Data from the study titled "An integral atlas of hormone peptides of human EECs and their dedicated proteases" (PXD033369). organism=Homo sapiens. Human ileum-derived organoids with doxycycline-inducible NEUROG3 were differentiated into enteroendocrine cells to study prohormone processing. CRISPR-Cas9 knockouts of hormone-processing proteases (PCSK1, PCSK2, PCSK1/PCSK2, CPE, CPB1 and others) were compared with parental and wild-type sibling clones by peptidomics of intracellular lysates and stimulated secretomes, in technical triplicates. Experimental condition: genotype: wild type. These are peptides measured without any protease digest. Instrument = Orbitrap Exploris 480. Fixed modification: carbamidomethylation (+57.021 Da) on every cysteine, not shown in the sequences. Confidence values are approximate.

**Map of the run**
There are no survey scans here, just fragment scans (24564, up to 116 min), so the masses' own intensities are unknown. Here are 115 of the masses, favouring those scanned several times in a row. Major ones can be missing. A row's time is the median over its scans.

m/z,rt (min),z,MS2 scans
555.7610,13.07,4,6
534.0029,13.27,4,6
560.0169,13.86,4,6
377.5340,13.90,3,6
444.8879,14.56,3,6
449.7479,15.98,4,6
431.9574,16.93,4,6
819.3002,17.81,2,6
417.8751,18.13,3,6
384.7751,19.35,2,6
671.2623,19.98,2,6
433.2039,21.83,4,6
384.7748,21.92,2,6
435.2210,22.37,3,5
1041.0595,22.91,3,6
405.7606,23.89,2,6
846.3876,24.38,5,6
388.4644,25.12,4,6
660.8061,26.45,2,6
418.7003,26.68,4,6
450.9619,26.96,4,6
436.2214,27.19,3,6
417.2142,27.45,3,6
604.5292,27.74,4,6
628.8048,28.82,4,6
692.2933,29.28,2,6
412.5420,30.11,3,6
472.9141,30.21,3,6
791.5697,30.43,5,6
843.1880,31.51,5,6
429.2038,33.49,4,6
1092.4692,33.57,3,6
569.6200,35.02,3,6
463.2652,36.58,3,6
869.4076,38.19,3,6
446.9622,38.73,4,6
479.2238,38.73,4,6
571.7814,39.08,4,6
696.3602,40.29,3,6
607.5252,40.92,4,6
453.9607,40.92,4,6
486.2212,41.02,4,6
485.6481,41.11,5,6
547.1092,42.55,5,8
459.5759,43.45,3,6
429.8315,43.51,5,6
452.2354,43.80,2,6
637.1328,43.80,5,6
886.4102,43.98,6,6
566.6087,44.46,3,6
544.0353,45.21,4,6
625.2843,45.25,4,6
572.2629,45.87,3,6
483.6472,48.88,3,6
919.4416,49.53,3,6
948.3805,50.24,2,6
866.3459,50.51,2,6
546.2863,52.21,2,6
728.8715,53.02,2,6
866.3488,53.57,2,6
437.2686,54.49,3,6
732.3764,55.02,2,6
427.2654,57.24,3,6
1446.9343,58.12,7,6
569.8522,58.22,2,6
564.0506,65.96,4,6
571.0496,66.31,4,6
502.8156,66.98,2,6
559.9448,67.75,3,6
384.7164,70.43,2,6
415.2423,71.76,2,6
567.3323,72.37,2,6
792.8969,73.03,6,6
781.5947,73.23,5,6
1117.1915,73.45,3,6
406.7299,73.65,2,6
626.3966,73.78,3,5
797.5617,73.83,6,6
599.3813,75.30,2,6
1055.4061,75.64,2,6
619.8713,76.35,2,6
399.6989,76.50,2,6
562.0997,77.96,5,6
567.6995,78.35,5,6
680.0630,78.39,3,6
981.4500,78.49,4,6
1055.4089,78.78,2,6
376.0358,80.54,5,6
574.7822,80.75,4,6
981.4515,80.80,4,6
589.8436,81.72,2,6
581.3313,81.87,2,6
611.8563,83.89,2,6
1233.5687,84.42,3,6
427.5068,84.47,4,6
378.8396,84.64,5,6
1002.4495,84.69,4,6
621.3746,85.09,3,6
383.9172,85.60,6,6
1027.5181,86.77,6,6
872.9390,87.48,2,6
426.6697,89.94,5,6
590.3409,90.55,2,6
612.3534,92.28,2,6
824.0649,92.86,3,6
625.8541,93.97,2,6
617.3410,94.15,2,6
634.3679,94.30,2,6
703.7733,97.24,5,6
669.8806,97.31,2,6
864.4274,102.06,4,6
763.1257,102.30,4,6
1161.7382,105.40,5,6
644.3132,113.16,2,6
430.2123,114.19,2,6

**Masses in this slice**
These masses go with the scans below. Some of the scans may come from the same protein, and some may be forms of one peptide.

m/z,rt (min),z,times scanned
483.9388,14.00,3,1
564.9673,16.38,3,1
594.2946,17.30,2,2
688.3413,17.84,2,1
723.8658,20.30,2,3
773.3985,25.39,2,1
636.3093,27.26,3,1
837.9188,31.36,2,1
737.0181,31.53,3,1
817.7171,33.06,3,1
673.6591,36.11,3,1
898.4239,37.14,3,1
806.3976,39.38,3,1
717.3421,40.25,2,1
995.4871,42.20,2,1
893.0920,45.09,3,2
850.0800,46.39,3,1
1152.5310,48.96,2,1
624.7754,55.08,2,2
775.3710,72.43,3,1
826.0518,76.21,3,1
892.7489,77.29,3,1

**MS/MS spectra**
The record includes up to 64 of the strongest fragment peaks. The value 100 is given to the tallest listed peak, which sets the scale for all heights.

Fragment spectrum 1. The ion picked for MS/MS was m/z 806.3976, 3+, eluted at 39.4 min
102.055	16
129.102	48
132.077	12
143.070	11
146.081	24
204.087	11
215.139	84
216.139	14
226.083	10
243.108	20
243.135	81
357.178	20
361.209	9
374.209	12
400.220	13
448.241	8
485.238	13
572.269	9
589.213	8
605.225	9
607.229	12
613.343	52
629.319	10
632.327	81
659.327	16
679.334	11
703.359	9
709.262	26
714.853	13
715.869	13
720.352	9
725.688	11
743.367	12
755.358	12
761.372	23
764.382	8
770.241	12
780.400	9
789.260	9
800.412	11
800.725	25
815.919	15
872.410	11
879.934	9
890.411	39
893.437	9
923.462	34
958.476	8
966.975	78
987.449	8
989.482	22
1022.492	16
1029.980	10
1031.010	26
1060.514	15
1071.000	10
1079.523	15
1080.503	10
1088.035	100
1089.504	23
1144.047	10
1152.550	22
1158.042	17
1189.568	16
Peak identities:
y3: 361.209
y4: 448.241
y6: 632.327
y7: 761.372
y8: 890.411
y9: 989.482
y10: 1060.514
y11: 1189.568
y12^2: 659.327
y13^2: 715.869
y14^2: 780.400
y15^2: 815.919
y16^2: 879.934
y17^2: 923.462
y18^2: 966.975
y19^2: 1031.010
y20^2: 1088.035
y20^3: 725.688
y21^2: 1152.550
b2: 243.135
b3: 357.178
b4: 485.238
b5: 572.269
b9: 987.449
b12^2: 679.334
b13^2: 714.853
b14^2: 764.382
b16^2: 893.437
y7-H2O: 743.367
y8-H2O: 872.410
y18-NH3^2: 958.476
y19-NH3^2: 1022.492
y20-NH3^2: 1079.523
y21-NH3^2: 1144.047
a2: 215.139
parent-NH3^3: 800.725
NQ internal: 243.108
PSSK internal: 400.220
Imm-E: 102.055
Assignment: LENQSSQAELKEAVEEPSSKDV [99%]
Protein: Chromogranin-A (CHGA, P10645)

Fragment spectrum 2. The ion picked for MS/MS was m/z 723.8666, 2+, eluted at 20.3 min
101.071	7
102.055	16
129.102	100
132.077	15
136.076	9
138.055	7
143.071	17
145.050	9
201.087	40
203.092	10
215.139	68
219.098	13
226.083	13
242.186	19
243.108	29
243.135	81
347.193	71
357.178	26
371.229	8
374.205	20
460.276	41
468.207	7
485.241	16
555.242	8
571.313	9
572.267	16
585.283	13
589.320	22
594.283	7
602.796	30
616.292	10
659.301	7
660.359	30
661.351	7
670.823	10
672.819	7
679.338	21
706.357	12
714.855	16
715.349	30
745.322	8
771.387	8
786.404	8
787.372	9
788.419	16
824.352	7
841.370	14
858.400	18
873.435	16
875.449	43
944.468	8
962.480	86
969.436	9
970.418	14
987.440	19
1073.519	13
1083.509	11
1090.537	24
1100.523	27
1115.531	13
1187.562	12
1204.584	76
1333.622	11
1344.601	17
Compared with scan 1, this peptide measures about 970.45 Da lighter. Shared peaks include scan 1's b2, b3, b4, b5, b9 and b12^2. Moved by the same mass, divided by the ion's charge: that scan's y20^2 to 602.796 (y11^2 here).
Peak identities:
y2: 219.098
y3: 347.193
y4: 460.276
y5: 589.320
y6: 660.359
y7: 788.419
y8: 875.449
y9: 962.480
y10: 1090.537
y11: 1204.584
y11^2: 602.796
y12: 1333.622
b2: 243.135
b3: 357.178
b4: 485.241
b5: 572.267
b6: 659.301
b8: 858.400
b9: 987.440
b10: 1100.523
b12^2: 679.338
y2-H2O: 201.087
y5-H2O: 571.313
y7-NH3: 771.387
y9-H2O: 944.468
y10-NH3: 1073.519
y11-NH3: 1187.562
y11-NH3^2: 594.283
b4-NH3: 468.207
b5-NH3: 555.242
b8-NH3: 841.370
b9-H2O: 969.436
b9-NH3: 970.418
b10-NH3: 1083.509
b12-NH3^2: 670.823
a2: 215.139
parent-H2O^2: 714.855
parent-NH3^2: 715.349
LK internal: 242.186
NQ internal: 243.108
ELK internal: 371.229
Imm-Q: 101.071
Imm-E: 102.055
Assignment: LENQSSQAELKEA [99%]
Protein: Chromogranin-A (CHGA, P10645)

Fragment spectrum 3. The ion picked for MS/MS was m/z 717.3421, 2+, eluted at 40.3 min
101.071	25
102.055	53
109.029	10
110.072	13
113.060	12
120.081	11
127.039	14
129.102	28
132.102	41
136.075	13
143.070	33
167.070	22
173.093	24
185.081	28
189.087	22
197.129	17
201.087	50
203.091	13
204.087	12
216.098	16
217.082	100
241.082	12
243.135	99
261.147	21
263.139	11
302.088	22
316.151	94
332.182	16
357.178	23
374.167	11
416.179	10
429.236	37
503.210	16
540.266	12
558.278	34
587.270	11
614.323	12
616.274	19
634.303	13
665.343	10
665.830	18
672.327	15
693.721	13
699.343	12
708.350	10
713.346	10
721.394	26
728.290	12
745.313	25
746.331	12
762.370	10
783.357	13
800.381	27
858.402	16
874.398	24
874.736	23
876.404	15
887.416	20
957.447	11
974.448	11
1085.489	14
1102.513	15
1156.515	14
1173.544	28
Peak identities:
y1: 132.102
y2: 261.147
y3: 332.182
y6: 634.303
y7: 762.370
y8: 876.404
b2: 217.082
b3: 316.151
b4: 429.236
b5: 558.278
b6: 672.327
b7: 800.381
b8: 887.416
b9: 974.448
b10: 1102.513
b11: 1173.544
y2-H2O: 243.135
y8-H2O: 858.402
b5-H2O: 540.266
b7-NH3: 783.357
b10-NH3: 1085.489
b11-NH3: 1156.515
a2: 189.087
parent-H2O^2: 708.350
AE-CO internal: 173.093
AE internal: 201.087
QS internal: 216.098
LEN internal: 357.178
SSQA internal: 374.167
SQAE internal: 416.179
Imm-Q: 101.071
Imm-E: 102.055
Assignment: SEVLENQSSQAEL [99%]
Protein: Chromogranin-A (CHGA, P10645)

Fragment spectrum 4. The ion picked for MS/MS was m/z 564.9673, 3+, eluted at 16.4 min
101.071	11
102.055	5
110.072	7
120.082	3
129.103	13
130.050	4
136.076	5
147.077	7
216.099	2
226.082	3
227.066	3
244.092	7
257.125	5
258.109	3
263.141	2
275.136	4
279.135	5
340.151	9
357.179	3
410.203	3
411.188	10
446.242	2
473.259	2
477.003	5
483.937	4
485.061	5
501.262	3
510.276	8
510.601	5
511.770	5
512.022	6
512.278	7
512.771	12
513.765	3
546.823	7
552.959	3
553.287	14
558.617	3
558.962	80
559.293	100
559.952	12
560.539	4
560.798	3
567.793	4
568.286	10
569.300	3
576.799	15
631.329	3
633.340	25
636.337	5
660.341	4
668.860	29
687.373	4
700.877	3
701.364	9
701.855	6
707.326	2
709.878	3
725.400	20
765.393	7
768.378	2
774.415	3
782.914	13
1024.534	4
Peak identities:
y1: 147.077
y2: 275.136
y6: 768.378
y9: 1024.534
y9^2: 512.771
y10^2: 576.799
y11^2: 633.340
y12^2: 668.860
y12^3: 446.242
y13^2: 725.400
y13^3: 483.937
y14^2: 782.914
b2: 244.092
b3: 357.179
b13^2: 709.878
y1-NH3: 130.050
y2-H2O: 257.125
y2-NH3: 258.109
y10-H2O^2: 567.793
y10-NH3^2: 568.286
y12-NH3^2: 660.341
b2-H2O: 226.082
b2-NH3: 227.066
b3-NH3: 340.151
b4-H2O: 410.203
b4-NH3: 411.188
b13-H2O^2: 700.877
b13-NH3^2: 701.364
b14-NH3^2: 765.393
a1: 101.071
a2: 216.099
parent-H2O^3: 558.962
parent-NH3^3: 559.293
Imm-E: 102.055
Imm-H: 110.072
Assignment: QDLALQGAKERAHQQ [99%]
Protein: Chromogranin-A (CHGA, P10645)

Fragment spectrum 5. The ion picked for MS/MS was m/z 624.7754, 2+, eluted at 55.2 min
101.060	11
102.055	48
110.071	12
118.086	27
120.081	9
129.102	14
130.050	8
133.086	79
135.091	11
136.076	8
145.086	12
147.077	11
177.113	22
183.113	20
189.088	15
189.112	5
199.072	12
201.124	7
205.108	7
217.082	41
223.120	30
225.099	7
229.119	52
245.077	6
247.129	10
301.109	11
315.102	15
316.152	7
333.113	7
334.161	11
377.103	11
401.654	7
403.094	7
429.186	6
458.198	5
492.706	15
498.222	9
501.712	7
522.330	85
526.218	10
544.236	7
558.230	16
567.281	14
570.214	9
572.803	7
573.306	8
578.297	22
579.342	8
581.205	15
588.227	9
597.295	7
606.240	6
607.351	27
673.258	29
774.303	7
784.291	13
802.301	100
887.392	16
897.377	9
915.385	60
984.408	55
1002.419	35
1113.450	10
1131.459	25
Peak identities:
y1: 118.086
y2: 247.129
y3: 334.161
b2: 225.099
b4: 429.186
b5: 558.230
b6: 673.258
b7: 802.301
b7^2: 401.654
b8: 915.385
b8^2: 458.198
b9: 1002.419
b9^2: 501.712
b10: 1131.459
y2-H2O: 229.119
y3-H2O: 316.152
b7-H2O: 784.291
b8-H2O: 897.377
b9-H2O: 984.408
b9-H2O^2: 492.706
b10-H2O: 1113.450
a7: 774.303
a8: 887.392
LS-H2O internal: 183.113
SE-CO internal: 189.088
SE-H2O internal: 199.072
LS internal: 201.124
SE internal: 217.082
ED internal: 245.077
Imm-E: 102.055
Imm-H: 110.071
Imm-F: 120.081
Assignment: HSGFEDELSEV [99%]
Protein: Chromogranin-A (CHGA, P10645)

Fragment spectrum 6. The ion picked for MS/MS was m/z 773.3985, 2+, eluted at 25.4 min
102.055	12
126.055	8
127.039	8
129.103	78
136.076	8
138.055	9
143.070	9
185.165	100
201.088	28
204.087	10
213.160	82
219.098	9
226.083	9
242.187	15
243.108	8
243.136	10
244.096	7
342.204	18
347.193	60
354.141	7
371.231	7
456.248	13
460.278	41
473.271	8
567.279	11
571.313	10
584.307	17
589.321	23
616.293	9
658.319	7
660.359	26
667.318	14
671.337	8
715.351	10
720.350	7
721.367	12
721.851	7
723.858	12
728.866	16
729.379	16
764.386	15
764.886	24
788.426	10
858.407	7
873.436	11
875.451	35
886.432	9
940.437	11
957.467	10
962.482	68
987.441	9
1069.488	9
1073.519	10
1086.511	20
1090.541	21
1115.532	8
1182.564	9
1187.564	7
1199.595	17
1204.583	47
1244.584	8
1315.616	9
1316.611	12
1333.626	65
Compared with scan 2, the neutral mass is about 99.06 Da heavier. Recurring here: that scan's y4, y5, y6, y8, y9, y10, y11 and y12. Shifted by that mass: scan 2's b2 to 342.204 (b3 here), b3 to 456.248 (b4 here), b4 to 584.307 (b5 here), b5 to 671.337 (b6 here), b8 to 957.467 (b9 here).
Peak identities:
y2: 219.098
y3: 347.193
y4: 460.278
y5: 589.321
y6: 660.359
y8: 875.451
y9: 962.482
y10: 1090.541
y11: 1204.583
y12: 1333.626
y12^2: 667.318
y13^2: 723.858
b2: 213.160
b3: 342.204
b4: 456.248
b5: 584.307
b6: 671.337
b8: 886.432
b9: 957.467
b10: 1086.511
b11: 1199.595
b13^2: 728.866
y2-H2O: 201.088
y5-H2O: 571.313
y10-NH3: 1073.519
y11-NH3: 1187.564
y12-H2O: 1315.616
y12-NH3: 1316.611
y13-NH3^2: 715.351
b5-NH3: 567.279
b9-NH3: 940.437
b10-NH3: 1069.488
b11-NH3: 1182.564
b13-NH3^2: 720.350
a2: 185.165
parent-H2O^2: 764.386
parent-NH3^2: 764.886
EN-H2O internal: 226.083
LK internal: 242.187
NQ internal: 243.108
LE internal: 243.136
EN internal: 244.096
ELK internal: 371.231
Imm-E: 102.055
Assignment: VLENQSSQAELKEA [99%]
Protein: Chromogranin-A (CHGA, P10645)

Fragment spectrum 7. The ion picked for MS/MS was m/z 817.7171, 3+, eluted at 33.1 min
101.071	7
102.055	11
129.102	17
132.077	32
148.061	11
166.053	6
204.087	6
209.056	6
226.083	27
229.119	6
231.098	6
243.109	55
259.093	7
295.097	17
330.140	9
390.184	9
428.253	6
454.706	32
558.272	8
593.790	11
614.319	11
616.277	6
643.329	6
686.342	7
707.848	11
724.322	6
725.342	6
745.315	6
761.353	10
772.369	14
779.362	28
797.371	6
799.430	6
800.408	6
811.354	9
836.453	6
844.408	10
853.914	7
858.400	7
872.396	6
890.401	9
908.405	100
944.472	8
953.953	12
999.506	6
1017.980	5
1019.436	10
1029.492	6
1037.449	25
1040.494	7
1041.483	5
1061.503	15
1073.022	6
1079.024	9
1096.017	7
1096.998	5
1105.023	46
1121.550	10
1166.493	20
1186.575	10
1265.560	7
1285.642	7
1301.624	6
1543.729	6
Peak identities:
y1: 148.061
y2: 295.097
y6: 724.322
y7: 811.354
y8: 908.405
y8^2: 454.706
y9: 1037.449
y10: 1166.493
y11: 1265.560
y14^2: 797.371
y15^2: 853.914
y17^2: 953.953
y18^2: 1017.980
y19^2: 1061.503
y20^2: 1105.023
b2: 243.109
b3: 330.140
b6: 616.277
b7: 745.315
b8: 858.400
b10^2: 558.272
b11: 1186.575
b11^2: 593.790
b12: 1285.642
b12^2: 643.329
b13^2: 707.848
b14: 1543.729
b14^2: 772.369
b19^2: 1029.492
b20^2: 1079.024
y2-CH4SO: 231.098
y8-CH4SO: 844.408
y8-H2O: 890.401
y9-H2O: 1019.436
y20-CH4SO^2: 1073.022
y20-H2O^2: 1096.017
b2-NH3: 226.083
VE internal: 229.119
EE internal: 259.093
KEAV internal: 428.253
PSSKDV internal: 614.319
Imm-Q: 101.071
Imm-E: 102.055
Assignment: NQSSQAELKEAVEEPSSKDVM(ox)E [99%]
Protein: Chromogranin-A (CHGA, P10645)

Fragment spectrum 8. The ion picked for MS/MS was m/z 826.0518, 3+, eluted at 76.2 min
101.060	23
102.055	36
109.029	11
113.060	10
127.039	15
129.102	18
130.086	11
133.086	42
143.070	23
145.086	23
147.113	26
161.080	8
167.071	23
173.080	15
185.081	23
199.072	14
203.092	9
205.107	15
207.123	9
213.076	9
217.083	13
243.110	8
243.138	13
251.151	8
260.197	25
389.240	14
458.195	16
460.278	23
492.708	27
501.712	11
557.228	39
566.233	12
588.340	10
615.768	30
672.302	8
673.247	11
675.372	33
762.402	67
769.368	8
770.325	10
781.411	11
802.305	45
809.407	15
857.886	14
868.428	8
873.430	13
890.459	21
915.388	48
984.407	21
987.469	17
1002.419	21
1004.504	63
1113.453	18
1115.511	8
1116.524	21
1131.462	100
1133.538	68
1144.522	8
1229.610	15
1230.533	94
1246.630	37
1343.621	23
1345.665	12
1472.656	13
Against scan 5, this peptide measures about 1227.60 Da heavier. Shared peaks include that scan's b7, b8, b8^2, b9, b9^2 and b10.
Peak identities:
y1: 147.113
y2: 260.197
y3: 389.240
y4: 460.278
y5: 588.340
y6: 675.372
y7: 762.402
y8: 890.459
y9: 1004.504
y10: 1133.538
y11: 1246.630
b7: 802.305
b8: 915.388
b8^2: 458.195
b9: 1002.419
b9^2: 501.712
b10: 1131.462
b10^2: 566.233
b11: 1230.533
b11^2: 615.768
b12: 1343.621
b13: 1472.656
b15^2: 857.886
y1-H2O: 129.102
y1-NH3: 130.086
y8-NH3: 873.430
y9-NH3: 987.469
y10-NH3: 1116.524
y11-NH3: 1229.610
b9-H2O: 984.407
b9-H2O^2: 492.708
b10-H2O: 1113.453
b10-H2O^2: 557.228
SE-H2O internal: 199.072
SE internal: 217.083
NQ internal: 243.110
Imm-E: 102.055
Assignment: HSGFEDELSEVLENQSSQAELK [99%]
Protein: Chromogranin-A (CHGA, P10645)

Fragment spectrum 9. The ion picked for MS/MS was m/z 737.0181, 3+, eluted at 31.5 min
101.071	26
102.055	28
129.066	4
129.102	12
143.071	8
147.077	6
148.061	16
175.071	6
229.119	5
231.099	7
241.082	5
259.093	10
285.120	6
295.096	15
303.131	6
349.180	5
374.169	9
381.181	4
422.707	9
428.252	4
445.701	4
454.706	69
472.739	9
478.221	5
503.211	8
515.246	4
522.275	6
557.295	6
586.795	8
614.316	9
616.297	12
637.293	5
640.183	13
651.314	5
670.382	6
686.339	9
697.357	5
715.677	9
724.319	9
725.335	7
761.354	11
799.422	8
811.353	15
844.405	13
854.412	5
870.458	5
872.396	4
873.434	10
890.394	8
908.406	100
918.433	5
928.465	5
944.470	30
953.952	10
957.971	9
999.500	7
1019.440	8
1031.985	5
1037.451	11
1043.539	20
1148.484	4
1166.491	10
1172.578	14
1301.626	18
Compared with scan 7, this peptide measures about 242.10 Da lighter. Shared peaks include that scan's y2, y6, y7, y8, y8^2, y9, y10 and y17^2. Moved by the same mass, divided by the ion's charge: that scan's b7 to 503.211 (b5 here), b8 to 616.297 (b6 here), b11 to 944.470 (b9 here), b11^2 to 472.739 (b9^2 here), b12 to 1043.539 (b10 here).
Peak identities:
y1: 148.061
y2: 295.096
y5: 637.293
y6: 724.319
y7: 811.353
y8: 908.406
y8^2: 454.706
y9: 1037.451
y10: 1166.491
y16^2: 918.433
y17^2: 953.952
b2: 175.071
b3: 303.131
b4: 374.169
b5: 503.211
b6: 616.297
b8: 873.434
b9: 944.470
b9^2: 472.739
b10: 1043.539
b10^2: 522.275
b11: 1172.578
b11^2: 586.795
b12: 1301.626
b12^2: 651.314
b18^2: 957.971
y2-CH4SO: 231.099
y8-CH4SO: 844.405
y8-H2O: 890.394
y8-CH4SO^2: 422.707
y8-H2O^2: 445.701
y9-H2O: 1019.440
y10-H2O: 1148.484
b3-H2O: 285.120
a2: 147.077
parent-CH4SO^3: 715.677
VE internal: 229.119
EE-H2O internal: 241.082
EE internal: 259.093
KEAV internal: 428.252
PSSKD internal: 515.246
PSSKDV internal: 614.316
Imm-Q: 101.071
Imm-E: 102.055
Assignment: SSQAELKEAVEEPSSKDVM(ox)E [99%]
Protein: Chromogranin-A (CHGA, P10645)

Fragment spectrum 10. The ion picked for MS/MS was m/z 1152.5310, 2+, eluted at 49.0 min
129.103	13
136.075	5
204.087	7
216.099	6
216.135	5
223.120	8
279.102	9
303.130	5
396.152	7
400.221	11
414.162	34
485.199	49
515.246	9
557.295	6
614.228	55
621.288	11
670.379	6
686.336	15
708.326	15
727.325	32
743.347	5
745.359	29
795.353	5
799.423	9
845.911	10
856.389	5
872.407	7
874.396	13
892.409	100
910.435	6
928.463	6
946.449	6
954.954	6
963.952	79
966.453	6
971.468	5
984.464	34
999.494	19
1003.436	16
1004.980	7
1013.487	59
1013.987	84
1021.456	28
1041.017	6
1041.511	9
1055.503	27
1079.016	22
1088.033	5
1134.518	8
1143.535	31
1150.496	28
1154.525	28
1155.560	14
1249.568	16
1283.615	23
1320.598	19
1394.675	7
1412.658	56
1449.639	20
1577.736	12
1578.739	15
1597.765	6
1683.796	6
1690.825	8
Peak identities:
y2: 279.102
y5: 621.288
y6: 708.326
y7: 795.353
y8: 892.409
y9: 1021.456
y10: 1150.496
y11: 1249.568
y12: 1320.598
y13: 1449.639
y14: 1577.736
y15: 1690.825
y15^2: 845.911
y16^2: 910.435
b4: 414.162
b5: 485.199
b7: 727.325
b9: 984.464
b10: 1055.503
b12: 1283.615
b13: 1412.658
b18^2: 963.952
b19^2: 1013.487
b20^2: 1079.016
y8-H2O: 874.396
y9-H2O: 1003.436
b4-H2O: 396.152
b9-H2O: 966.453
b15-H2O: 1578.739
b18-H2O^2: 954.954
b19-NH3^2: 1004.980
parent-H2O^2: 1143.535
SQ internal: 216.099
SK internal: 216.135
SSQ internal: 303.130
PSSK internal: 400.221
PSSKD internal: 515.246
b19^2 M+1: 1013.987
Assignment: (pyro)-QSSQAELKEAVEEPSSKDVME [99%]
Protein: Chromogranin-A (CHGA, P10645)

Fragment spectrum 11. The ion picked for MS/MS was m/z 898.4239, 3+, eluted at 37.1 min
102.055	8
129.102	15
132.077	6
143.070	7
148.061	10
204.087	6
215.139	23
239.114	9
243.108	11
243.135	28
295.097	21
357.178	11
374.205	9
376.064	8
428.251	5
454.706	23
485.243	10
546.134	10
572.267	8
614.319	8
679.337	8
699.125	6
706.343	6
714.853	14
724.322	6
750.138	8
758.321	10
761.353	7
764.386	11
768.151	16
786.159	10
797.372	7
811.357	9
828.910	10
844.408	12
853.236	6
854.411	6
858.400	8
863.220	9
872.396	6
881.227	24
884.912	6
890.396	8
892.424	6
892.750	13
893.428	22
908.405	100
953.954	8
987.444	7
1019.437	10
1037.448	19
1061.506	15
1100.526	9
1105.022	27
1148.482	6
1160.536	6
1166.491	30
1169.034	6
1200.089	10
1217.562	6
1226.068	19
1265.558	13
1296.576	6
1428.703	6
Against scan 7, this peptide measures about 242.12 Da heavier. Recurring here: scan 7's y8^2, y9, y10, y11, y14^2, y17^2, y19^2 and y20^2. Moved by the same mass, divided by the ion's charge: that scan's b3 to 572.267 (b5 here), b6 to 858.400 (b8 here), b7 to 987.444 (b9 here), b8 to 1100.526 (b10 here), b10^2 to 679.337 (b12^2 here).
Peak identities:
y1: 148.061
y2: 295.097
y6: 724.322
y7: 811.357
y8: 908.405
y8^2: 454.706
y9: 1037.448
y10: 1166.491
y11: 1265.558
y14^2: 797.372
y17^2: 953.954
y19^2: 1061.506
y20^2: 1105.022
y21^2: 1169.034
y22^2: 1226.068
b2: 243.135
b3: 357.178
b5: 572.267
b8: 858.400
b9: 987.444
b10: 1100.526
b12^2: 679.337
b13: 1428.703
b13^2: 714.853
b14^2: 764.386
b15^2: 828.910
b16^2: 893.428
b22^2: 1200.089
y8-CH4SO: 844.408
y8-H2O: 890.396
y9-H2O: 1019.437
y10-H2O: 1148.482
y21-NH3^2: 1160.536
y22-NH3^2: 1217.562
b13-NH3^2: 706.343
b16-NH3^2: 884.912
a2: 215.139
parent-H2O^3: 892.424
parent-NH3^3: 892.750
NQ internal: 243.108
KEAV internal: 428.251
PSSKDV internal: 614.319
Imm-E: 102.055
Assignment: LENQSSQAELKEAVEEPSSKDVM(ox)E [99%]
Protein: Chromogranin-A (CHGA, P10645)

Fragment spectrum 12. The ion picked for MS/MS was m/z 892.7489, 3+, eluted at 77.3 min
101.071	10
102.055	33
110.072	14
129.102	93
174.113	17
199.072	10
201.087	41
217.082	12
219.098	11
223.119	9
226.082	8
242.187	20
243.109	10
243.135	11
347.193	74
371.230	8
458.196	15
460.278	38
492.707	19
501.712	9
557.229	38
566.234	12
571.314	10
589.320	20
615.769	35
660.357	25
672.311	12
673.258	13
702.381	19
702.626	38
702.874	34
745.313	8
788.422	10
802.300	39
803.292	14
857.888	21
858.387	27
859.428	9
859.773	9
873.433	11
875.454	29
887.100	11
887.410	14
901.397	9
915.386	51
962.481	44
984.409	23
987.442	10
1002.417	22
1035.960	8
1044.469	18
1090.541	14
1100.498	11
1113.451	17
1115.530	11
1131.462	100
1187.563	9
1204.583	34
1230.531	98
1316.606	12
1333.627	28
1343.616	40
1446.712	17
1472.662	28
Relative to scan 8, this peptide measures about 200.09 Da heavier. Recurring here: scan 8's b9^2, b10, b10^2, b11, b11^2, b12, b13 and b15^2. Shifted by that mass: scan 8's y2 to 460.278 (y4 here), y3 to 589.320 (y5 here), y4 to 660.357 (y6 here), y5 to 788.422 (y7 here), y6 to 875.454 (y8 here).
Peak identities:
y2: 219.098
y3: 347.193
y4: 460.278
y5: 589.320
y6: 660.357
y7: 788.422
y8: 875.454
y9: 962.481
y10: 1090.541
y11: 1204.583
y12: 1333.627
y13: 1446.712
b6: 673.258
b7: 802.300
b8: 915.386
b8^2: 458.196
b9: 1002.417
b9^2: 501.712
b10: 1131.462
b10^2: 566.234
b11: 1230.531
b11^2: 615.769
b12: 1343.616
b12^2: 672.311
b13: 1472.662
b15^2: 857.888
b16^2: 901.397
b19^2: 1044.469
y2-H2O: 201.087
y5-H2O: 571.314
y11-NH3: 1187.563
y12-NH3: 1316.606
y20-H2O^2: 1115.530
b9-H2O: 984.409
b9-H2O^2: 492.707
b10-H2O: 1113.451
b10-H2O^2: 557.229
b19-NH3^2: 1035.960
SE-H2O internal: 199.072
SE internal: 217.082
LK internal: 242.187
NQ internal: 243.109
EL internal: 243.135
ELK internal: 371.230
Imm-Q: 101.071
Imm-E: 102.055
Imm-H: 110.072
b15^2 M+1: 858.387
Assignment: HSGFEDELSEVLENQSSQAELKEA [99%]
Protein: Chromogranin-A (CHGA, P10645)

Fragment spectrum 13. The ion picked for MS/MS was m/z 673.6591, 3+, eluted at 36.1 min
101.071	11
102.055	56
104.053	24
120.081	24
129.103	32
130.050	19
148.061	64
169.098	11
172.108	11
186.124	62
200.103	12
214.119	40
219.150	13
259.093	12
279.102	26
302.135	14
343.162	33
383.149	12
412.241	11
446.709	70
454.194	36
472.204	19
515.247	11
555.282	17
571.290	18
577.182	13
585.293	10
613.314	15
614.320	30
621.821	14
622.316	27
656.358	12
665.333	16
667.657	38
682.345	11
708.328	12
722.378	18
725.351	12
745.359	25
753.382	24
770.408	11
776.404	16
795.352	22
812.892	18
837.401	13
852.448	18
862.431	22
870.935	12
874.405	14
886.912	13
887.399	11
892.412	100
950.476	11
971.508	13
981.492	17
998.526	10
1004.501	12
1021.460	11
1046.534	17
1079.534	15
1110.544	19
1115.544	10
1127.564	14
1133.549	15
Compared with scan 10, the neutral mass is about 285.09 Da lighter. Shared peaks include that scan's y2, y6, y7, y8 and y9. Moved by the same mass, divided by the ion's charge: scan 10's b5 to 200.103 (b2 here), b10 to 770.408 (b7 here), b12 to 998.526 (b9 here), b13 to 1127.564 (b10 here), b19^2 to 870.935 (b16^2 here).
Peak identities:
y1: 148.061
y2: 279.102
y6: 708.328
y7: 795.352
y8: 892.412
y8^2: 446.709
y9: 1021.460
b2: 200.103
b7: 770.408
b9: 998.526
b10: 1127.564
b16^2: 870.935
y1-H2O: 130.050
y8-H2O: 874.405
y15-NH3^2: 837.401
b6-NH3: 682.345
b7-NH3: 753.382
b8-NH3: 852.448
b9-NH3: 981.492
b10-NH3: 1110.544
b10-H2O^2: 555.282
b15-NH3^2: 812.892
b16-NH3^2: 862.431
a1: 101.071
a2: 172.108
parent-H2O^3: 667.657
EE internal: 259.093
PSSKD internal: 515.247
PSSKDV internal: 614.320
Imm-E: 102.055
Imm-M: 104.053
Assignment: QAELKEAVEEPSSKDVME [90%]
Protein: Chromogranin-A (CHGA, P10645)

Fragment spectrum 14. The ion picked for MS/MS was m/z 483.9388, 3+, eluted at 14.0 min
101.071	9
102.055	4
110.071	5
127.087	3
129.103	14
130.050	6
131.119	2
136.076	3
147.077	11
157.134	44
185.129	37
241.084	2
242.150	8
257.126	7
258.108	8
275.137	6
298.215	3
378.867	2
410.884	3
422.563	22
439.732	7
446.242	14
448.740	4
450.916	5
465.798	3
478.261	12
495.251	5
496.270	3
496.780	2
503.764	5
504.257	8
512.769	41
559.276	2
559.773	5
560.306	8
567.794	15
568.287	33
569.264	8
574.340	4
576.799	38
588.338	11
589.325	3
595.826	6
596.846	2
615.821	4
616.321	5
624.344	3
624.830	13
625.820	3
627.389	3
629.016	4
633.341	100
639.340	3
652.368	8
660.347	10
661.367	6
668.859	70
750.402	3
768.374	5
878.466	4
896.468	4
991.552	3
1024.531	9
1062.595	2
Relative to scan 4, the neutral mass is about 243.09 Da lighter. Shared peaks include that scan's y2, y6, y9, y9^2, y10^2, y11^2, y12^2 and y12^3. Moved by the same mass, divided by the ion's charge: that scan's b13^2 to 588.338 (b11^2 here).
Peak identities:
y1: 147.077
y2: 275.137
y5: 639.340
y6: 768.374
y7: 896.468
y7^2: 448.740
y9: 1024.531
y9^2: 512.769
y10^2: 576.799
y11^2: 633.341
y11^3: 422.563
y12^2: 668.859
y12^3: 446.242
b2: 185.129
b3: 298.215
b11^2: 588.338
b12^2: 652.368
y1-NH3: 130.050
y2-H2O: 257.126
y2-NH3: 258.108
y7-H2O: 878.466
y7-H2O^2: 439.732
y9-H2O^2: 503.764
y9-NH3^2: 504.257
y10-H2O^2: 567.794
y10-NH3^2: 568.287
y11-NH3^2: 624.830
y12-NH3^2: 660.347
a2: 157.134
parent-NH3^3: 478.261
LQ internal: 242.150
Imm-Q: 101.071
Imm-E: 102.055
Imm-H: 110.071
Assignment: LALQGAKERAHQQ [99%]
Protein: Chromogranin-A (CHGA, P10645)

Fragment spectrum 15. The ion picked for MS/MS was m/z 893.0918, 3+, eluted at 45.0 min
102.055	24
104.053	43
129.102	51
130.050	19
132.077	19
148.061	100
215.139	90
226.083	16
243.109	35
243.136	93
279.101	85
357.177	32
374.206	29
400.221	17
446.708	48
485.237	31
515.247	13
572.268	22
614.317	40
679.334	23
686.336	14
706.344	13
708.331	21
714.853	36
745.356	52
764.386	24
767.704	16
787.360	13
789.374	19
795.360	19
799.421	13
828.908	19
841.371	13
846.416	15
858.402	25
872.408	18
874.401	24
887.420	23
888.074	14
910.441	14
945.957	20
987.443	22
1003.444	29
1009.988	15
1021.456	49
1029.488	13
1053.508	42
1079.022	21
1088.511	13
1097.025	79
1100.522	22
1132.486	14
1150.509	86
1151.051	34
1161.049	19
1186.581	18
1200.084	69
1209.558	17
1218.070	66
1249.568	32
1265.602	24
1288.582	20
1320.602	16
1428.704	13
Against scan 11, the neutral mass is about 16.00 Da lighter. The peaks in common include scan 11's b10, b12^2, b13, b13^2, b14^2, b15^2, b22^2 and y1. Moved by the same mass, divided by the ion's charge: that scan's y2 to 279.101, y6 to 708.331, y7 to 795.360, y8^2 to 446.708, y9 to 1021.456.
Peak identities:
y1: 148.061
y2: 279.101
y6: 708.331
y7: 795.360
y8^2: 446.708
y9: 1021.456
y10: 1150.509
y11: 1249.568
y12: 1320.602
y14^2: 789.374
y16^2: 910.441
y17^2: 945.957
y18^2: 1009.988
y19^2: 1053.508
y20^2: 1097.025
y21^2: 1161.049
y22^2: 1218.070
b2: 243.136
b3: 357.177
b4: 485.237
b5: 572.268
b7: 787.360
b8: 858.402
b9: 987.443
b10: 1100.522
b12^2: 679.334
b13: 1428.704
b13^2: 714.853
b14^2: 764.386
b15^2: 828.908
b22^2: 1200.084
b23^2: 1265.602
y1-H2O: 130.050
y8-H2O: 874.401
y9-H2O: 1003.444
y10-H2O: 1132.486
y20-NH3^2: 1088.511
y22-NH3^2: 1209.558
b8-NH3: 841.371
b13-NH3^2: 706.344
a2: 215.139
parent-NH3^3: 887.420
NQ internal: 243.109
PSSK internal: 400.221
PSSKD internal: 515.247
PSSKDV internal: 614.317
Imm-E: 102.055
Imm-M: 104.053
Assignment: LENQSSQAELKEAVEEPSSKDVME [99%]
Protein: Chromogranin-A (CHGA, P10645)

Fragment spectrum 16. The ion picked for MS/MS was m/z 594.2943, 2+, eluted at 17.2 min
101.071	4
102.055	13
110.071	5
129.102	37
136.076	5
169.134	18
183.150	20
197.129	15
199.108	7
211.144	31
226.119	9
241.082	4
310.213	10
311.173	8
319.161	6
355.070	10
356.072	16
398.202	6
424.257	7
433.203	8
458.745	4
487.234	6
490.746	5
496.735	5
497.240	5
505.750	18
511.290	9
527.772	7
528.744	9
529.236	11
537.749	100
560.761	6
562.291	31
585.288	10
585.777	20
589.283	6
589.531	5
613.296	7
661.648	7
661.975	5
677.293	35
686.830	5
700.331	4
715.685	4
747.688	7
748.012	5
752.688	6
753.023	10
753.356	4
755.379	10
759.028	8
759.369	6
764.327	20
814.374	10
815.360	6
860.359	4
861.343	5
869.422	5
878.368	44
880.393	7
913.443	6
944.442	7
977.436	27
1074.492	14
Peak identities:
y3: 319.161
y4: 433.203
y6: 677.293
y7: 764.327
y8: 878.368
y9: 977.436
y10: 1074.492
y10^2: 537.749
b2: 211.144
b3: 310.213
b4: 424.257
b5: 511.290
b7: 755.379
b8: 869.422
b10^2: 527.772
y6-CH4SO: 613.296
y7-CH4SO: 700.331
y8-CH4SO: 814.374
y8-H2O: 860.359
y8-NH3: 861.343
y9-CH4SO: 913.443
y10-CH4SO^2: 505.750
y10-H2O^2: 528.744
y10-NH3^2: 529.236
b9-NH3^2: 490.746
a2: 183.150
parent-CH4SO^2: 562.291
parent-H2O^2: 585.288
parent-NH3^2: 585.777
PV-CO internal: 169.134
PV internal: 197.129
PVN internal: 311.173
PVNS internal: 398.202
PM(ox)NK internal: 487.234
Assignment: LPVNSPM(ox)NKGD [99%]
Protein: Chromogranin-A (CHGA, P10645)

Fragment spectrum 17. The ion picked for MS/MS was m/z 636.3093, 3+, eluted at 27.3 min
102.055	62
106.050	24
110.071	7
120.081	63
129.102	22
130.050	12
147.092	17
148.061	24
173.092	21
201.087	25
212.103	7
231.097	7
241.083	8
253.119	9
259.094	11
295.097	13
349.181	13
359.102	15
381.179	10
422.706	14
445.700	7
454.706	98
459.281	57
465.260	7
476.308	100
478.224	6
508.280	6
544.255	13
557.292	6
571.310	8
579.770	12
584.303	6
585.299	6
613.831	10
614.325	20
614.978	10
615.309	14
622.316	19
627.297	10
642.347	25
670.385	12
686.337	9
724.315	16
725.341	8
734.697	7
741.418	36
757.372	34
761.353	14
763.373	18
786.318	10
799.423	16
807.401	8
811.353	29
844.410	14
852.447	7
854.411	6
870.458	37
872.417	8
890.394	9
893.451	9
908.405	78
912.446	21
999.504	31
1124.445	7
Compared with scan 9, the neutral mass is about 302.13 Da lighter. Shared peaks include that scan's y1, y2, y6, y7, y8 and y8^2. Shifted by that mass: scan 9's b5 to 201.087 (b2 here), b8 to 571.310 (b5 here), b9 to 642.347 (b6 here), b10 to 741.418 (b7 here), b11 to 870.458 (b8 here).
Peak identities:
y1: 148.061
y2: 295.097
y6: 724.315
y7: 811.353
y8: 908.405
y8^2: 454.706
b2: 201.087
b5: 571.310
b6: 642.347
b7: 741.418
b8: 870.458
b9: 999.504
b14^2: 757.372
y1-H2O: 130.050
y2-CH4SO: 231.097
y8-CH4SO: 844.410
y8-H2O: 890.394
y8-CH4SO^2: 422.706
y8-H2O^2: 445.700
b8-H2O: 852.447
b12-NH3^2: 627.297
a2: 173.092
EE-H2O internal: 241.083
EE internal: 259.094
Imm-E: 102.055
Assignment: AELKEAVEEPSSKDVM(ox)E [99%]
Protein: Chromogranin-A (CHGA, P10645)

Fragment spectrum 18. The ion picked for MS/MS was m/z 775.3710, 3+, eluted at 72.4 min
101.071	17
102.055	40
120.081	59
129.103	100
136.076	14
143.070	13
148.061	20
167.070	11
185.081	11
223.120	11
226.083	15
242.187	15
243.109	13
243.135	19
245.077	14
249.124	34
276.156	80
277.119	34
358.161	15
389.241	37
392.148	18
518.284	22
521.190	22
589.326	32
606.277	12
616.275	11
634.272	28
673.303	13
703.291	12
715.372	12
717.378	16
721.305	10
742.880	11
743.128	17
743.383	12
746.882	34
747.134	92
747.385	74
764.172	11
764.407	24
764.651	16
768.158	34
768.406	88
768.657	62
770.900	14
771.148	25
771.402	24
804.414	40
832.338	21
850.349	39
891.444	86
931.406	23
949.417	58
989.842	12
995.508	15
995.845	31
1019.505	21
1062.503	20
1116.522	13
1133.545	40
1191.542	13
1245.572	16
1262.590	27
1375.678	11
Peak identities:
y1: 148.061
y2: 276.156
y3: 389.241
y4: 518.284
y5: 589.326
y6: 717.378
y7: 804.414
y8: 891.444
y9: 1019.505
y10: 1133.545
y11: 1262.590
y12: 1375.678
b2: 277.119
b3: 392.148
b4: 521.190
b5: 634.272
b6: 721.305
b7: 850.349
b8: 949.417
b9: 1062.503
b10: 1191.542
y10-NH3: 1116.522
y11-NH3: 1245.572
b6-H2O: 703.291
b7-H2O: 832.338
b8-H2O: 931.406
a2: 249.124
a5: 606.277
LK internal: 242.187
NQ internal: 243.109
EL internal: 243.135
ED internal: 245.077
DEL internal: 358.161
Imm-Q: 101.071
Imm-E: 102.055
Imm-F: 120.081
Assignment: FEDELSEVLENQSSQAELKE [99%]
Protein: Chromogranin-A (CHGA, P10645)

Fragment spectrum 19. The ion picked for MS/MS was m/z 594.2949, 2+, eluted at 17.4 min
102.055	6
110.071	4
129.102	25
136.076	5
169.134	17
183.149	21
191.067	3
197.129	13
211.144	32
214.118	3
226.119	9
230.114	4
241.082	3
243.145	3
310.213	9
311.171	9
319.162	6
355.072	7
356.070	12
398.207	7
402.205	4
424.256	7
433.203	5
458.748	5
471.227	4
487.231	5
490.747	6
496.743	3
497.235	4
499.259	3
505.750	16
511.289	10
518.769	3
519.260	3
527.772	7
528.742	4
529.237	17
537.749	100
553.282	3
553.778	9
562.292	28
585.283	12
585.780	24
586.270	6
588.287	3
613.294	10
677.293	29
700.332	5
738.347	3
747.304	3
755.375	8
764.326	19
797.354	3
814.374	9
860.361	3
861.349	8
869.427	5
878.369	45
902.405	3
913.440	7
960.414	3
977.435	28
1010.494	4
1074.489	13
The same precursor as scan 16 and at about the same time. Recurring here: that scan's y3, y4, y6, y7, y8, y9, y10 and y10^2.
Peak identities:
y2: 191.067
y3: 319.162
y4: 433.203
y6: 677.293
y7: 764.326
y8: 878.369
y9: 977.435
y10: 1074.489
y10^2: 537.749
b2: 211.144
b3: 310.213
b4: 424.256
b5: 511.289
b7: 755.375
b8: 869.427
b9^2: 499.259
b10^2: 527.772
y6-CH4SO: 613.294
y7-CH4SO: 700.332
y7-NH3: 747.304
y8-CH4SO: 814.374
y8-H2O: 860.361
y8-NH3: 861.349
y9-CH4SO: 913.440
y9-NH3: 960.414
y10-CH4SO: 1010.494
y10-CH4SO^2: 505.750
y10-H2O^2: 528.742
y10-NH3^2: 529.237
b7-NH3: 738.347
b9-NH3^2: 490.747
b10-H2O^2: 518.769
b10-NH3^2: 519.260
a2: 183.149
parent-CH4SO^2: 562.292
parent-H2O^2: 585.283
parent-NH3^2: 585.780
PV-CO internal: 169.134
PV internal: 197.129
VN internal: 214.118
NK internal: 243.145
PVN internal: 311.171
PVNS internal: 398.207
PM(ox)NK internal: 487.231
Assignment: LPVNSPM(ox)NKGD [99%]
Protein: Chromogranin-A (CHGA, P10645)

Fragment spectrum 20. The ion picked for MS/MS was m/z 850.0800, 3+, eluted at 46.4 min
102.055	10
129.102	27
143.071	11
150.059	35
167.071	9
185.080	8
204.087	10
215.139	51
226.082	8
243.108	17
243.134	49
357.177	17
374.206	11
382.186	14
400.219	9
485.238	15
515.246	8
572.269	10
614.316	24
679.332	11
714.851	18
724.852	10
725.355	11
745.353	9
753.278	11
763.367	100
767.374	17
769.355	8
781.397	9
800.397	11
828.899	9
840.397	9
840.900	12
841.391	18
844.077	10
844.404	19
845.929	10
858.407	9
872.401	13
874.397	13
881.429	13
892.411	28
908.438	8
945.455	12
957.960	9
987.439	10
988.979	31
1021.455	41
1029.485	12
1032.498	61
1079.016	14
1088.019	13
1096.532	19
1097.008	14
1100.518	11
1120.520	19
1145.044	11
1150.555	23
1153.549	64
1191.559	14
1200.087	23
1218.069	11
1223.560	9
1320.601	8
Against scan 15, the neutral mass is about 129.04 Da lighter. The peaks in common include that scan's b5, b8, b9, b10, b12^2, b13^2, b15^2 and b22^2. Moved by the same mass, divided by the ion's charge: scan 15's y8^2 to 382.186 (y7^2 here), y9 to 892.411 (y8 here), y10 to 1021.455 (y9 here), y11 to 1120.520 (y10 here), y12 to 1191.559 (y11 here).
Peak identities:
y1: 150.059
y7: 763.367
y7^2: 382.186
y8: 892.411
y9: 1021.455
y10: 1120.520
y11: 1191.559
y12: 1320.601
y13^2: 724.852
y14^2: 781.397
y16^2: 881.429
y17^2: 945.455
y18^2: 988.979
y19^2: 1032.498
y20^2: 1096.532
y21^2: 1153.549
y22^2: 1218.069
b2: 243.134
b3: 357.177
b4: 485.238
b5: 572.269
b8: 858.407
b9: 987.439
b10: 1100.518
b12^2: 679.332
b13^2: 714.851
b15^2: 828.899
b21^2: 1150.555
b22^2: 1200.087
y7-H2O: 745.353
y8-H2O: 874.397
y20-NH3^2: 1088.019
y21-NH3^2: 1145.044
b7-H2O: 769.355
b8-H2O: 840.397
a2: 215.139
parent-H2O^3: 844.077
parent-NH3^3: 844.404
NQ internal: 243.108
PSSK internal: 400.219
PSSKD internal: 515.246
PSSKDV internal: 614.316
Imm-E: 102.055
y13^2 M+1: 725.355
Assignment: LENQSSQAELKEAVEEPSSKDVM [99%]
Protein: Chromogranin-A (CHGA, P10645)

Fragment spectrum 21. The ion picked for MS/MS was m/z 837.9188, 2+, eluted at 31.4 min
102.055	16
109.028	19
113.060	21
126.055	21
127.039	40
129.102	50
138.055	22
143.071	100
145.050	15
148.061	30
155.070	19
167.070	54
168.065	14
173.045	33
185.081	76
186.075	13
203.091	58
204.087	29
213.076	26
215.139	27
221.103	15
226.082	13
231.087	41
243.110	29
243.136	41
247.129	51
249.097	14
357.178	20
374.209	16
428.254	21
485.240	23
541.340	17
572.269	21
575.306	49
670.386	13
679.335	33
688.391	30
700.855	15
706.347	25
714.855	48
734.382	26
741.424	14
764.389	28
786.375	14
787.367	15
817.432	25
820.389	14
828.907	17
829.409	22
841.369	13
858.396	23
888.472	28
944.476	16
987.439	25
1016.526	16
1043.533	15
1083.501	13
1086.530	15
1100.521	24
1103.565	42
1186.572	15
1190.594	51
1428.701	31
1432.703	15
Relative to scan 2, this peptide measures about 228.10 Da heavier. Recurring here: scan 2's b2, b3, b4, b5, b8, b9, b10 and b12^2. Moved by the same mass: scan 2's y3 to 575.306 (y5 here), y4 to 688.391 (y6 here), y5 to 817.432 (y7 here), y6 to 888.472 (y8 here), y7 to 1016.526 (y9 here).
Peak identities:
y1: 148.061
y2: 247.129
y5: 575.306
y6: 688.391
y7: 817.432
y8: 888.472
y9: 1016.526
y10: 1103.565
y11: 1190.594
y13: 1432.703
b2: 243.136
b3: 357.178
b4: 485.240
b5: 572.269
b7: 787.367
b8: 858.396
b9: 987.439
b10: 1100.521
b12^2: 679.335
b13: 1428.701
b13^2: 714.855
b14^2: 764.389
y6-H2O: 670.386
y10-NH3: 1086.530
b8-NH3: 841.369
b10-NH3: 1083.501
b13-NH3^2: 706.347
a2: 215.139
parent-H2O^2: 828.907
parent-NH3^2: 829.409
NQ internal: 243.110
KEAV internal: 428.254
Imm-E: 102.055
Assignment: LENQSSQAELKEAVE [99%]
Protein: Chromogranin-A (CHGA, P10645)

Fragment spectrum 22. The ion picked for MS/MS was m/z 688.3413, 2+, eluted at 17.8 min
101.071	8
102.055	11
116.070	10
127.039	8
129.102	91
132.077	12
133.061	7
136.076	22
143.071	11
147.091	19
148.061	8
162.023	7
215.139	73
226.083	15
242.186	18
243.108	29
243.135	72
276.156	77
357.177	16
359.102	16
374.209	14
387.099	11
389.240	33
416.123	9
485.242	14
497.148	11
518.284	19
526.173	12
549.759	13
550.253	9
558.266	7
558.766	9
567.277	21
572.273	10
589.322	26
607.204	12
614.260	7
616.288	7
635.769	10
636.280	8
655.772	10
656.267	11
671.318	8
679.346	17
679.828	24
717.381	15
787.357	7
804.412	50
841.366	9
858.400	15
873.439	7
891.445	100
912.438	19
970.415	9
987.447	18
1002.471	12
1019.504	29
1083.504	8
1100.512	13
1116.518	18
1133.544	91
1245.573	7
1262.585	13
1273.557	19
Compared with scan 2, this peptide measures about 71.05 Da lighter. Recurring here: scan 2's b2, b3, b4, b5, b8, b9 and b10. Shifted by that mass: that scan's y6 to 589.322 (y5 here), y7 to 717.381 (y6 here), y8 to 804.412 (y7 here), y9 to 891.445 (y8 here), y10 to 1019.504 (y9 here).
Peak identities:
y1: 148.061
y2: 276.156
y3: 389.240
y4: 518.284
y5: 589.322
y6: 717.381
y7: 804.412
y8: 891.445
y9: 1019.504
y10: 1133.544
y10^2: 567.277
y11: 1262.585
b2: 243.135
b3: 357.177
b4: 485.242
b5: 572.273
b7: 787.357
b8: 858.400
b9: 987.447
b10: 1100.512
y8-H2O: 873.439
y9-NH3: 1002.471
y10-NH3: 1116.518
y10-H2O^2: 558.266
y10-NH3^2: 558.766
y11-NH3: 1245.573
b8-NH3: 841.366
b9-NH3: 970.415
b10-NH3: 1083.504
a2: 215.139
parent-NH3^2: 679.828
LK internal: 242.186
NQ internal: 243.108
Imm-Q: 101.071
Imm-E: 102.055
Assignment: LENQSSQAELKE [99%]
Protein: Chromogranin-A (CHGA, P10645)

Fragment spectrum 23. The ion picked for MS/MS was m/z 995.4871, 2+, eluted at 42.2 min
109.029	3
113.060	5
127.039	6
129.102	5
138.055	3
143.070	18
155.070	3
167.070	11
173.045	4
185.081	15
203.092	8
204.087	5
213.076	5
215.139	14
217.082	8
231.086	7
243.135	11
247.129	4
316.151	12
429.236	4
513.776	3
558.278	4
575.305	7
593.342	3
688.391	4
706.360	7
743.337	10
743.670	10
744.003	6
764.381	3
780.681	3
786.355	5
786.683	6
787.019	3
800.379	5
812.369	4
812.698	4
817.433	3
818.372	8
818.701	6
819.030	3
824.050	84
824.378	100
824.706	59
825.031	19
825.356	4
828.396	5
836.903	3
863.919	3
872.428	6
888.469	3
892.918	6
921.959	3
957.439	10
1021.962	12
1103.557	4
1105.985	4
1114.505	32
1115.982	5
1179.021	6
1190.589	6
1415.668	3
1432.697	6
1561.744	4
Relative to scan 21, this peptide measures about 315.14 Da heavier. Shared peaks include that scan's y2, y5, y6, y7, y8, y10, y11 and y13. Moved by the same mass, divided by the ion's charge: that scan's b2 to 558.278 (b5 here), b4 to 800.379 (b7 here), b10 to 1415.668 (b13 here), b12^2 to 836.903 (b15^2 here), b13^2 to 872.428 (b16^2 here).
Peak identities:
y2: 247.129
y5: 575.305
y6: 688.391
y7: 817.433
y8: 888.469
y10: 1103.557
y11: 1190.589
y13: 1432.697
y14: 1561.744
b2: 217.082
b3: 316.151
b4: 429.236
b5: 558.278
b7: 800.379
b13: 1415.668
b15^2: 836.903
b16^2: 872.428
b17^2: 921.959
b15-NH3^2: 828.396
b16-NH3^2: 863.919
Assignment: SEVLENQSSQAELKEAVE [99%]
Protein: Chromogranin-A (CHGA, P10645)

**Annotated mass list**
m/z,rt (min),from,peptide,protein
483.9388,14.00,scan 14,LALQGAKERAHQQ,CHGA
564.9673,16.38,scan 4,QDLALQGAKERAHQQ,CHGA
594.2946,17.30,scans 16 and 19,LPVNSPM(ox)NKGD,CHGA
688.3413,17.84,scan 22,LENQSSQAELKE,CHGA
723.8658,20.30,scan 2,LENQSSQAELKEA,CHGA
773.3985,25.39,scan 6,VLENQSSQAELKEA,CHGA
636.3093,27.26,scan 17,AELKEAVEEPSSKDVM(ox)E,CHGA
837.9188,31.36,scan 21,LENQSSQAELKEAVE,CHGA
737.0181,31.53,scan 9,SSQAELKEAVEEPSSKDVM(ox)E,CHGA
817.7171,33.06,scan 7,NQSSQAELKEAVEEPSSKDVM(ox)E,CHGA
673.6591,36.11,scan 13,QAELKEAVEEPSSKDVME,CHGA
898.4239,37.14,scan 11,LENQSSQAELKEAVEEPSSKDVM(ox)E,CHGA
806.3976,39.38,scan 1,LENQSSQAELKEAVEEPSSKDV,CHGA
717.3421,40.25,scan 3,SEVLENQSSQAEL,CHGA
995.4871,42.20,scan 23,SEVLENQSSQAELKEAVE,CHGA
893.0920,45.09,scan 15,LENQSSQAELKEAVEEPSSKDVME,CHGA
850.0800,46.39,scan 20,LENQSSQAELKEAVEEPSSKDVM,CHGA
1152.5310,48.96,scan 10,(pyro)-QSSQAELKEAVEEPSSKDVME,CHGA
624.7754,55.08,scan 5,HSGFEDELSEV,CHGA
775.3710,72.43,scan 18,FEDELSEVLENQSSQAELKE,CHGA
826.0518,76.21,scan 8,HSGFEDELSEVLENQSSQAELK,CHGA
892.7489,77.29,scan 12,HSGFEDELSEVLENQSSQAELKEA,CHGA

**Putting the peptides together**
- Scans 1, 2, 3, 4, 5, 6, 7, 8, 9, 10, 11, 12, 13, 14, 15, 16, 17, 18, 19, 20, 21, 22 and 23: 21 peptides of Chromogranin-A (CHGA, P10645). These scans cover residues 19-29, 80-94 and 97-131 of its 457 residues.